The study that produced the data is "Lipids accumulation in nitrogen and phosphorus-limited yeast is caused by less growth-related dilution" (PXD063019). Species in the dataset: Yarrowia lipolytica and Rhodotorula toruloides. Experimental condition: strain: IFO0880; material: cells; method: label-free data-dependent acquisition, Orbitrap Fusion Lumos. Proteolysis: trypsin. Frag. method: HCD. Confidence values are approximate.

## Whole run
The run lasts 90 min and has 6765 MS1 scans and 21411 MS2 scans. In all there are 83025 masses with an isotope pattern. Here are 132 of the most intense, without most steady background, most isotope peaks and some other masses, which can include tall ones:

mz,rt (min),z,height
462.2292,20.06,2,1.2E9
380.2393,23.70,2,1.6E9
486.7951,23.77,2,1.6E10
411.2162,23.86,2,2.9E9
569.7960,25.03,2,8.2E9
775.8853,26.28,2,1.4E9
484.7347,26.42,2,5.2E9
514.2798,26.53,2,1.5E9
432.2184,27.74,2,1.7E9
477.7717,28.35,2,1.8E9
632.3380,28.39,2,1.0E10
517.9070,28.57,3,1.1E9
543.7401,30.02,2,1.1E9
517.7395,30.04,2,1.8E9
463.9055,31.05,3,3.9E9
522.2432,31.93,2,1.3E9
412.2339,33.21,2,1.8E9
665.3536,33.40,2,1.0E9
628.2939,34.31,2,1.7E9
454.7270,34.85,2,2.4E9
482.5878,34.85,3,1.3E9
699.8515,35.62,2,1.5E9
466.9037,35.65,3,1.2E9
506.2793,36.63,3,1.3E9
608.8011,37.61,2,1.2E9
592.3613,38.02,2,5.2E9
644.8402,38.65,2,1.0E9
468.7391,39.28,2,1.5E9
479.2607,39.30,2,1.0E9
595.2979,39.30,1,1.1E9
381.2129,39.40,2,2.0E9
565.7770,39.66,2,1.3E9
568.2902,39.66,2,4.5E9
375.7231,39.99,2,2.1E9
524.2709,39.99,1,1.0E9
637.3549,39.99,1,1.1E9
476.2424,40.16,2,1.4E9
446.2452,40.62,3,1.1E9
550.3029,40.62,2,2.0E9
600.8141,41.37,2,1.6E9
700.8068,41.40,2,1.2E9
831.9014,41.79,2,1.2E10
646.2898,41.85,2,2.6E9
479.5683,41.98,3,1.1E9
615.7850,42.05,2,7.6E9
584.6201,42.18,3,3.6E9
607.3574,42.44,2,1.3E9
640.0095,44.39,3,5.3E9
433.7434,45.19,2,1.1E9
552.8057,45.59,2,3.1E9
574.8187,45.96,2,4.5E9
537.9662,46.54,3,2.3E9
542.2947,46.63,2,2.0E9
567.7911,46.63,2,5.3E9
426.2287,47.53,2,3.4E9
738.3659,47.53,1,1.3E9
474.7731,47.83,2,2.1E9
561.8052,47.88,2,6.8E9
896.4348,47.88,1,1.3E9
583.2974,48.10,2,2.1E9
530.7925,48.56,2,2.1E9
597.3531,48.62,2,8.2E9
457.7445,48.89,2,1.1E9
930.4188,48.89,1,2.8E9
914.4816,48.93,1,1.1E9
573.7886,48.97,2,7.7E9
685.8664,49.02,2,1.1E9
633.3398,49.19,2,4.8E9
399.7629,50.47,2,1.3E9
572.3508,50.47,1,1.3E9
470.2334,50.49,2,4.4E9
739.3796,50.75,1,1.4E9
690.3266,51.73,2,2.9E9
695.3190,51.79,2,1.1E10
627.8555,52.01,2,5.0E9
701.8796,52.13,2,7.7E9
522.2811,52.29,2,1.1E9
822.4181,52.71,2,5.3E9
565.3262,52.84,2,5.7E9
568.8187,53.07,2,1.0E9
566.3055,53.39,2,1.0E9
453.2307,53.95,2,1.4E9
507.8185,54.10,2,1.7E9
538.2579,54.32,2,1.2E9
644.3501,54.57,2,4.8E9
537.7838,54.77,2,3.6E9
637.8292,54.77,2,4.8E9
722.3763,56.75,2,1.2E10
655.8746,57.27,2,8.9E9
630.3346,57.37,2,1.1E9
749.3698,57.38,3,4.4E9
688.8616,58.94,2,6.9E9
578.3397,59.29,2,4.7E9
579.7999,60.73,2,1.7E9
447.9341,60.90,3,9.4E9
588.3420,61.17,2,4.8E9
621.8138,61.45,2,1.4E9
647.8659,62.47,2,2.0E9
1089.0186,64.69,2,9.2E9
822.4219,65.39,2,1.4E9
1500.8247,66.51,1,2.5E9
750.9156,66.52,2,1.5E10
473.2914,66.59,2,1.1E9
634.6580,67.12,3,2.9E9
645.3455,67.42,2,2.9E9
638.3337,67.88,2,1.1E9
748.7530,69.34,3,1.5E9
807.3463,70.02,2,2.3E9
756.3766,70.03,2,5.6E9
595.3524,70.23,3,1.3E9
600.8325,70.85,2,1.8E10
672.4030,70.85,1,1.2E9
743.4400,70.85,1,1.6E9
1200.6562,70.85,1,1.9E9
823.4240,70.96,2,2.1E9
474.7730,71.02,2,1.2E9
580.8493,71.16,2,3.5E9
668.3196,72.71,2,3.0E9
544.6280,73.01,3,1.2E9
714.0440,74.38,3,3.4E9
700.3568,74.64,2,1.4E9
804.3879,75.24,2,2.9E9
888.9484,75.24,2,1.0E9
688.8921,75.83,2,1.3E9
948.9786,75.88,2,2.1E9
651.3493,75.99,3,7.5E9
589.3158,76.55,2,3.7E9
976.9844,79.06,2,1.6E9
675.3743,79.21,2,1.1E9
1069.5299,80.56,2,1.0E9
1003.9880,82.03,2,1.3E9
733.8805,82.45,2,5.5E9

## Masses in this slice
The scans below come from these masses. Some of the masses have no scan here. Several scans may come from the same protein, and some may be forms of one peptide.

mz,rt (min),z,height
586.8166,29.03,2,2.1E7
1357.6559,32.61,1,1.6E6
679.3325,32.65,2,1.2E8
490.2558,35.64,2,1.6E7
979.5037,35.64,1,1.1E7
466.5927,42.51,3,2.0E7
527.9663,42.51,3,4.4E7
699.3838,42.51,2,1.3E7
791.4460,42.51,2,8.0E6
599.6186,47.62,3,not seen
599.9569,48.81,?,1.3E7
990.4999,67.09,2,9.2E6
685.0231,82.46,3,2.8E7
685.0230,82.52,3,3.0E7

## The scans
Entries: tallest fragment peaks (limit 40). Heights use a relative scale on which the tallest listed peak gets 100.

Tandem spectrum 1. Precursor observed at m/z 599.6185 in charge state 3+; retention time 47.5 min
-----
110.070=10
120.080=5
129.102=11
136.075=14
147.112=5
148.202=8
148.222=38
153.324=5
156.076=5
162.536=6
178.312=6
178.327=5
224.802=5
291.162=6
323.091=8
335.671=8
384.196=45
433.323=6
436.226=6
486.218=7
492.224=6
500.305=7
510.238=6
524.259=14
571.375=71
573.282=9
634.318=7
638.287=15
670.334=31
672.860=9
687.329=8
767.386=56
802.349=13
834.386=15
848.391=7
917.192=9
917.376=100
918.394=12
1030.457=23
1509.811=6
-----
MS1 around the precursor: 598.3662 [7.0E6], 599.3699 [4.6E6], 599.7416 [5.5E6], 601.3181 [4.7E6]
Annotation: {"147.112": "y1 +K", "436.226": "y4 +TGM", "573.282": "y5 +H", "670.334": "y6 +P", "335.671": "y6 2+", "767.386": "y7 +P", "384.196": "y7 2+", "524.259": "b4", "687.329": "b5 +Y", "802.349": "b6 +D", "917.376": "b7 +D", "1030.457": "b8 +L", "129.102": "y1-H2O", "110.070": "imm H", "120.080": "imm F", "136.075": "imm Y"}
Peptide call: RGFYYDDLPPHTGMK - confident

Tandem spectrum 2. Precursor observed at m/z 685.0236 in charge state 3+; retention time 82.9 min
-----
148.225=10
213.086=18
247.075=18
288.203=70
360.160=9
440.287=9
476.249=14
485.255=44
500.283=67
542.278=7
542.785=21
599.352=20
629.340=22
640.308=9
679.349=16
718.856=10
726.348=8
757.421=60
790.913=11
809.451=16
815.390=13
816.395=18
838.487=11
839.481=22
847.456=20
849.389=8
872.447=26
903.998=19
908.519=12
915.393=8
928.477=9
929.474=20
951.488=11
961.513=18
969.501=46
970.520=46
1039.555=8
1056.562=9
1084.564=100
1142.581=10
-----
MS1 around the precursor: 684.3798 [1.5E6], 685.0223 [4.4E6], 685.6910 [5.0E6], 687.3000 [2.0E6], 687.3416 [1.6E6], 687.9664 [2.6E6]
Annotation: {"288.203": "y2 +LR", "500.283": "y4 +PD", "599.352": "y5 +V", "757.421": "y7 +GT", "872.447": "y8 +D", "969.501": "y9 +P", "485.255": "y9 2+", "542.278": "y10 2+ +N", "790.913": "y14 2+", "847.456": "y15 2+ +L", "903.998": "y16 2+ +L", "961.513": "y17 2+ +D", "247.075": "b2 +MD", "360.160": "b3 +L", "629.340": "b5 +LR", "839.481": "b7 +PL", "970.520": "b8 +M", "1084.564": "b9 +N", "542.785": "b9 2+", "951.488": "y9-H2O", "476.249": "y9-H2O 2+", "640.308": "b11-NH3 2+", "718.856": "b13-H2O 2+", "679.349": "precursor-NH3 3+", "213.086": "int. PD"}
Peptide call: MDLLRPLMNPDGTVPDLR - confident

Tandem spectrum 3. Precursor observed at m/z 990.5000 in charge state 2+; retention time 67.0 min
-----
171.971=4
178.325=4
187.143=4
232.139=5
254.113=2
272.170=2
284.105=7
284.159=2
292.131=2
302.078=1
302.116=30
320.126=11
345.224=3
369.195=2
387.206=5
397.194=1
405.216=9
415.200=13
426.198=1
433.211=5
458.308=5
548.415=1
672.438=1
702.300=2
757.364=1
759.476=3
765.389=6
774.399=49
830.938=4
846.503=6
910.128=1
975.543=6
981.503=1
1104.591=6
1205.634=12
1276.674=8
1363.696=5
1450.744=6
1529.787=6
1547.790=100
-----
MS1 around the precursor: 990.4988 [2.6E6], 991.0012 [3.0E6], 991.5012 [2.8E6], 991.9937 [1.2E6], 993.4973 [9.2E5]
Annotation: {"232.139": "y2 +GR", "345.224": "y3 +L", "458.308": "y4 +L", "672.438": "y6 +TI", "759.476": "y7 +S", "846.503": "y8 +S", "975.543": "y9 +E", "1104.591": "y10 +E", "1205.634": "y11 +T", "1276.674": "y12 +A", "1363.696": "y13 +S", "1450.744": "y14 +S", "1547.790": "y15 +P", "774.399": "y15 2+", "830.938": "y16 2+ +I", "320.126": "b3 +MST", "433.211": "b4 +I", "1529.787": "y15-H2O", "765.389": "y15-H2O 2+", "302.116": "b3-H2O", "415.200": "b4-H2O", "292.131": "a3", "405.216": "a4", "981.503": "precursor-H2O 2+"}
Peptide call: MSTIPSSATEESSTILLGR - confident

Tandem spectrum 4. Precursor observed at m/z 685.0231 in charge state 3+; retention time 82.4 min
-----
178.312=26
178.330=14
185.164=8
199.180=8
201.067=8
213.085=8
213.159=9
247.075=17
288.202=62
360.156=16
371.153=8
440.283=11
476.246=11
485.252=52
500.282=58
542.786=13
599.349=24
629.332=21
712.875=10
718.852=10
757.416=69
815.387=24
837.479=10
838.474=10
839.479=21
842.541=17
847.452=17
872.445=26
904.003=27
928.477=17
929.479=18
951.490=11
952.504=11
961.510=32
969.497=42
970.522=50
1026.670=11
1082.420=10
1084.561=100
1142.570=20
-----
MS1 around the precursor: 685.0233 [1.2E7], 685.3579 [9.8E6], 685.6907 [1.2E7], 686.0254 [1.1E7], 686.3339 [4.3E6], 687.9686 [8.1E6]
Same precursor as scan 2 and at about the same time. Shared peaks include that scan's y5, y7, y8, y9, y9 2+, y15 2+, y16 2+ and y17 2+.
Annotation: {"288.202": "y2 +LR", "500.282": "y4 +PD", "599.349": "y5 +V", "757.416": "y7 +GT", "872.445": "y8 +D", "969.497": "y9 +P", "485.252": "y9 2+", "847.452": "y15 2+", "904.003": "y16 2+ +L", "961.510": "y17 2+ +D", "247.075": "b2 +MD", "360.156": "b3 +L", "839.479": "b7", "970.522": "b8 +M", "1084.561": "b9 +N", "542.786": "b9 2+", "951.490": "y9-H2O", "476.246": "y9-H2O 2+", "952.504": "b8-H2O", "718.852": "b13-H2O 2+", "213.085": "int. PD", "371.153": "int. PDGT"}
Peptide call: MDLLRPLMNPDGTVPDLR - confident

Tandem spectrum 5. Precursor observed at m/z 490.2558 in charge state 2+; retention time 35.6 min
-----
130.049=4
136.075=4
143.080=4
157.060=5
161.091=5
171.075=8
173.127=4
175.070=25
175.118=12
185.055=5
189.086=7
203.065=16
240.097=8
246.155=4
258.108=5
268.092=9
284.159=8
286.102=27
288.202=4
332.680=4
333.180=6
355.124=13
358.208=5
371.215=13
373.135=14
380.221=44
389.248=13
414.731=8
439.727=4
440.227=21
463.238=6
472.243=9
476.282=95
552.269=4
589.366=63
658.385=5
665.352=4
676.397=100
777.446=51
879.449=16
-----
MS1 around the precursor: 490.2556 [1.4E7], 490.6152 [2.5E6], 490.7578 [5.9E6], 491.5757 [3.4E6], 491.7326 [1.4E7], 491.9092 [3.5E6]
Annotation: {"175.118": "y1 +R", "288.202": "y2 +L", "389.248": "y3 +T", "476.282": "y4 +S", "589.366": "y5 +L", "676.397": "y6 +S", "777.446": "y7 +T", "203.065": "b2 +DS", "658.385": "y6-H2O", "380.221": "y7-H2O 2+", "185.055": "b2-H2O", "286.102": "b3-H2O", "373.135": "b4-H2O", "175.070": "a2", "161.091": "int. ST-CO", "171.075": "int. ST-H2O", "189.086": "int. ST"}
Peptide call: DSTSLSTLR - confident

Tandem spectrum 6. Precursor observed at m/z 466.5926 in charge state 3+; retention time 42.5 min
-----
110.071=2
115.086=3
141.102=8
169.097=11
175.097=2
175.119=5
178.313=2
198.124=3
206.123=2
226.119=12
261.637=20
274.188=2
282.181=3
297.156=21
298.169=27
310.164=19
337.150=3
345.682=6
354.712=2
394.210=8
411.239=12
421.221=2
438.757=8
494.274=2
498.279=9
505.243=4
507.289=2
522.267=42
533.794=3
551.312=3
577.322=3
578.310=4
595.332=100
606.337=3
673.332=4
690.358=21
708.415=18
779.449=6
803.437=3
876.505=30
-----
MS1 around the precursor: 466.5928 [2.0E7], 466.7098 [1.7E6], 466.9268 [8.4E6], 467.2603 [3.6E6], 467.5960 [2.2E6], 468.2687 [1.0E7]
Annotation: {"175.119": "y1 +R", "274.188": "y2 +V", "498.279": "y4 +SH", "595.332": "y5 +P", "298.169": "y5 2+", "708.415": "y6 +L", "354.712": "y6 2+", "779.449": "y7 +A", "876.505": "y8 +P", "438.757": "y8 2+", "551.312": "y10 2+ +PQ", "169.097": "b2 +PA", "297.156": "b3 +Q", "394.210": "b4 +P", "522.267": "b5 +Q", "690.358": "b7 +PA", "803.437": "b8 +L", "577.322": "y5-H2O", "578.310": "y5-NH3", "494.274": "y9-NH3 2+", "606.337": "y11-H2O 2+", "505.243": "b5-NH3", "673.332": "b7-NH3", "141.102": "a2", "198.124": "int. QP-CO", "226.119": "int. QP", "282.181": "int. PAL", "421.221": "int. PSHV", "507.289": "int. PQPAL", "110.071": "imm H"}
Peptide call: PAQPQPALPSHVR - confident

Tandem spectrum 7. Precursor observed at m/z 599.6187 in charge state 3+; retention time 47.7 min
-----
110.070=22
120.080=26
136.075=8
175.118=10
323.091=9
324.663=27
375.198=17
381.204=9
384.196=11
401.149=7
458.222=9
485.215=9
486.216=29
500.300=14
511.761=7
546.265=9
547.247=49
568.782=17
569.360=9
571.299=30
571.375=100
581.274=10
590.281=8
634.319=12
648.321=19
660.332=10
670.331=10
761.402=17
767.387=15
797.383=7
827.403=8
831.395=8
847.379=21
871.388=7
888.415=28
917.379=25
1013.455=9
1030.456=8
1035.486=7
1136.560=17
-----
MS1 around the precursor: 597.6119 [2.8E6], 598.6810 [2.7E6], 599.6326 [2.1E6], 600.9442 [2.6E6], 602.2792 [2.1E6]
Same precursor as scan 1 and at about the same time. The peaks in common include scan 1's b7, b8, y6, y7 and y7 2+.
Annotation: {"670.331": "y6", "767.387": "y7 +P", "384.196": "y7 2+", "917.379": "b7", "1030.456": "b8 +L", "547.247": "y10-NH3 2+", "110.070": "imm H", "120.080": "imm F", "136.075": "imm Y"}
Peptide call: RGFYYDDLPPHTGMK - tentative

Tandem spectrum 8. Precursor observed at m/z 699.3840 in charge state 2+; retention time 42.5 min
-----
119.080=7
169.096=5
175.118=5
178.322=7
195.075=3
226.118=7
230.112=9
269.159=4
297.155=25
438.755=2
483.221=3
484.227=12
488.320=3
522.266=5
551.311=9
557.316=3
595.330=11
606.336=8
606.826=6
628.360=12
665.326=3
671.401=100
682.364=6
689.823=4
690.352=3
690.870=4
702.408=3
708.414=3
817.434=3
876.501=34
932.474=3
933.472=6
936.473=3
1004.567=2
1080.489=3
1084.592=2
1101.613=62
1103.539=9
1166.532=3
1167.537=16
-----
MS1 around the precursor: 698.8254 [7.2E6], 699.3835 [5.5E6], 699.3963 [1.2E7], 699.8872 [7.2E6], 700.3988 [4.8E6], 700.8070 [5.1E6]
The same neutral mass as scan 6, at another charge and at about the same time. The peaks in common include scan 6's b5, b7, y1, y5, y6, y8, y8 2+ and y10 2+.
Annotation: {"175.118": "y1 +R", "595.330": "y5", "708.414": "y6 +L", "876.501": "y8 +PA", "438.755": "y8 2+", "1004.567": "y9 +Q", "1101.613": "y10 +P", "551.311": "y10 2+", "169.096": "b2 +PA", "297.155": "b3 +Q", "522.266": "b5 +PQ", "690.352": "b7 +PA", "1084.592": "y10-NH3", "606.336": "y11-H2O 2+", "606.826": "y11-NH3 2+", "269.159": "a3", "690.870": "precursor-NH3 2+", "226.118": "int. QP"}
Peptide call: PAQPQPALPSHVR - confident

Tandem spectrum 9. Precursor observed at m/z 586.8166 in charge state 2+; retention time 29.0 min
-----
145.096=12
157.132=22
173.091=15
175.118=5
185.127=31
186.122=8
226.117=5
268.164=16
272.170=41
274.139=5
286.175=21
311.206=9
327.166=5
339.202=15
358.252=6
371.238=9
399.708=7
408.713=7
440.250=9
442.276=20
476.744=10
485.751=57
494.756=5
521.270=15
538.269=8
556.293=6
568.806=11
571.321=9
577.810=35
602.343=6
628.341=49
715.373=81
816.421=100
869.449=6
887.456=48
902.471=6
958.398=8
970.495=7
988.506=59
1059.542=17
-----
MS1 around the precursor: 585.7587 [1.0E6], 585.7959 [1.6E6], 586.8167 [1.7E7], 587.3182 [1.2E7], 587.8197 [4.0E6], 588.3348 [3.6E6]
Annotation: {"175.118": "y1 +R", "272.170": "y2 +P", "371.238": "y3 +V", "442.276": "y4 +A", "571.321": "y5 +E", "628.341": "y6 +G", "715.373": "y7 +S", "816.421": "y8 +T", "408.713": "y8 2+", "887.456": "y9 +A", "988.506": "y10 +T", "494.756": "y10 2+", "1059.542": "y11 +A", "185.127": "b2 +LA", "286.175": "b3 +T", "399.708": "y8-H2O 2+", "869.449": "y9-H2O", "970.495": "y10-H2O", "485.751": "y10-H2O 2+", "521.270": "y11-H2O 2+", "268.164": "b3-H2O", "339.202": "b4-H2O", "440.250": "b5-H2O", "157.132": "a2", "577.810": "precursor-H2O 2+", "145.096": "int. AT-CO", "173.091": "int. AT", "274.139": "int. TAT"}
Peptide call: LATATSGEAVPR - confident

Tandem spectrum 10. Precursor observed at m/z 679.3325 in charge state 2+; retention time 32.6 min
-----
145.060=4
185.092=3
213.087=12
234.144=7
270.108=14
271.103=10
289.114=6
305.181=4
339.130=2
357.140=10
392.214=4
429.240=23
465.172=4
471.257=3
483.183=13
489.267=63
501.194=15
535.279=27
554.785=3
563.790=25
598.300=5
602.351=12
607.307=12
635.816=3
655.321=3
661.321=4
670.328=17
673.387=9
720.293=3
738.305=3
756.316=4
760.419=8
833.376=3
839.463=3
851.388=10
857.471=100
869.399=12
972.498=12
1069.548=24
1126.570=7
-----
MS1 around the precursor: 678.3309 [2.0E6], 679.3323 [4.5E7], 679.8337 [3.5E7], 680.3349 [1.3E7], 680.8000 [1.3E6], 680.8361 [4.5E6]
Annotation: {"234.144": "y2 +SK", "305.181": "y3 +A", "392.214": "y4 +S", "489.267": "y5 +P", "602.351": "y6 +L", "673.387": "y7 +A", "760.419": "y8 +S", "857.471": "y9 +P", "429.240": "y9 2+", "972.498": "y10 +D", "1069.548": "y11 +P", "535.279": "y11 2+", "1126.570": "y12 +G", "563.790": "y12 2+", "607.307": "y13 2+ +S", "635.816": "y14 2+ +G", "145.060": "b2 +SG", "289.114": "b4 +SG", "501.194": "b6 +PD", "756.316": "b9 +PSA", "869.399": "b10 +L", "471.257": "y5-H2O", "839.463": "y9-H2O", "554.785": "y12-H2O 2+", "598.300": "y13-H2O 2+", "271.103": "b4-H2O", "483.183": "b6-H2O", "738.305": "b9-H2O", "851.388": "b10-H2O", "670.328": "precursor-H2O 2+", "185.092": "int. PS", "213.087": "int. PD", "270.108": "int. GPD", "357.140": "int. SGPD"}
Peptide call: SGSGPDPSALPSASK - confident

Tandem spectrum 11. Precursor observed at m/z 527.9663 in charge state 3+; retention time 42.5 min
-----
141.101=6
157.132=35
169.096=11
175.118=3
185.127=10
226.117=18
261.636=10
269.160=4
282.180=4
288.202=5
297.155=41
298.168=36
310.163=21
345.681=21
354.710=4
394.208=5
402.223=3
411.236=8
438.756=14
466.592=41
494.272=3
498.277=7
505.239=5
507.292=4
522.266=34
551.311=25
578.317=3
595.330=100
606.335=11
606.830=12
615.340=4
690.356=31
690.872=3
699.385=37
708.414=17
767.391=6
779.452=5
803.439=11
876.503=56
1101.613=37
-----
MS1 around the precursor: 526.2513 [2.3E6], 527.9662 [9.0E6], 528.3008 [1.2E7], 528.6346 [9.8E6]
Relative to scan 6, this peptide measures about 184.12 Da heavier. The two peak together, so the shorter may have broken off the longer in the ion source. The peaks in common include that scan's y5, y5 2+, y6, y6 2+, y7, y8, y8 2+ and y10 2+.
Annotation: {"175.118": "y1 +R", "498.277": "y4 +SHV", "595.330": "y5 +P", "298.168": "y5 2+", "708.414": "y6 +L", "354.710": "y6 2+", "779.452": "y7 +A", "876.503": "y8 +P", "438.756": "y8 2+", "1101.613": "y10 +PQ", "551.311": "y10 2+", "615.340": "y11 2+ +Q", "699.385": "y13 2+ +PA", "466.592": "y13 3+", "185.127": "b2 +AL", "282.180": "b3 +P", "803.439": "b8", "494.272": "y9-NH3 2+", "606.335": "y11-H2O 2+", "606.830": "y11-NH3 2+", "690.872": "y13-NH3 2+", "157.132": "a2", "141.101": "int. PA-CO", "169.096": "int. PA", "226.117": "int. QP", "297.155": "int. PAQ", "394.208": "int. PAQP", "507.292": "int. PQPAL", "522.266": "int. PAQPQ"}
Peptide call: ALPAQPQPALPSHVR - confident

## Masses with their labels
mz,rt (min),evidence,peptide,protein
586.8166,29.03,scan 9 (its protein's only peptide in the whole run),LATATSGEAVPR,MYST-type HAT domain-containing protein (A0A0K3CLX1) (rests on one peptide)
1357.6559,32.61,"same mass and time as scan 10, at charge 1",SGSGPDPSALPSASK,Class E vacuolar protein-sorting machinery protein HSE1 (A0A0K3C8K1)
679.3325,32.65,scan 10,SGSGPDPSALPSASK,Class E vacuolar protein-sorting machinery protein HSE1 (A0A0K3C8K1)
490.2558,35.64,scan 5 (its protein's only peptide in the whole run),DSTSLSTLR,Fungal specific transcription factor domain-domain containing protein (A0A2S9ZW80) (rests on one peptide)
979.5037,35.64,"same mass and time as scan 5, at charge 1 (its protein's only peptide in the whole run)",DSTSLSTLR,Fungal specific transcription factor domain-domain containing protein (A0A2S9ZW80) (rests on one peptide)
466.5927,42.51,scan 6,PAQPQPALPSHVR,Class E vacuolar protein-sorting machinery protein HSE1 (A0A0K3C8K1)
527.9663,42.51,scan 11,ALPAQPQPALPSHVR,Class E vacuolar protein-sorting machinery protein HSE1 (A0A0K3C8K1)
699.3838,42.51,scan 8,PAQPQPALPSHVR,Class E vacuolar protein-sorting machinery protein HSE1 (A0A0K3C8K1)
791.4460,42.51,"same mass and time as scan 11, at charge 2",ALPAQPQPALPSHVR,Class E vacuolar protein-sorting machinery protein HSE1 (A0A0K3C8K1)
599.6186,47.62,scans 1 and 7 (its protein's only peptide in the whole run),RGFYYDDLPPHTGMK,Homoserine o-acetyltransferase (A0A511KGP5) (rests on one peptide)
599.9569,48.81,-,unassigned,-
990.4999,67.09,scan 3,MSTIPSSATEESSTILLGR,BY PROTMAP: gi|472585985|gb|EMS23527.1| acyl-CoA thioester hydrolase [Rhodosporidium toruloides NP11] gi|647395616|emb|CDR37178.1| RHTO0S02e11628g1_1 [Rhodosporidium toruloides] (A0A0K3CAP5)
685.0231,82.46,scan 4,MDLLRPLMNPDGTVPDLR,BY PROTMAP: gi|472585985|gb|EMS23527.1| acyl-CoA thioester hydrolase [Rhodosporidium toruloides NP11] gi|647395616|emb|CDR37178.1| RHTO0S02e11628g1_1 [Rhodosporidium toruloides] (A0A0K3CAP5)
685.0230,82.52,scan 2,MDLLRPLMNPDGTVPDLR,BY PROTMAP: gi|472585985|gb|EMS23527.1| acyl-CoA thioester hydrolase [Rhodosporidium toruloides NP11] gi|647395616|emb|CDR37178.1| RHTO0S02e11628g1_1 [Rhodosporidium toruloides] (A0A0K3CAP5)

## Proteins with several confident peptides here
- Scans 2, 3 and 4: 2 peptides of BY PROTMAP: gi|472585985|gb|EMS23527.1| acyl-CoA thioester hydrolase [Rhodosporidium toruloides NP11] gi|647395616|emb|CDR37178.1| RHTO0S02e11628g1_1 [Rhodosporidium toruloides] (FGENESH: predicted gene_1.82, A0A0K3CAP5). These scans cover residues 209-226 and 245-263 of its 500 residues.
- Scans 6, 8, 10 and 11: 3 peptides of Class E vacuolar protein-sorting machinery protein HSE1 (FGENESH: predicted gene_1.808, A0A0K3C8K1). These scans cover residues 188-217 of its 744 residues.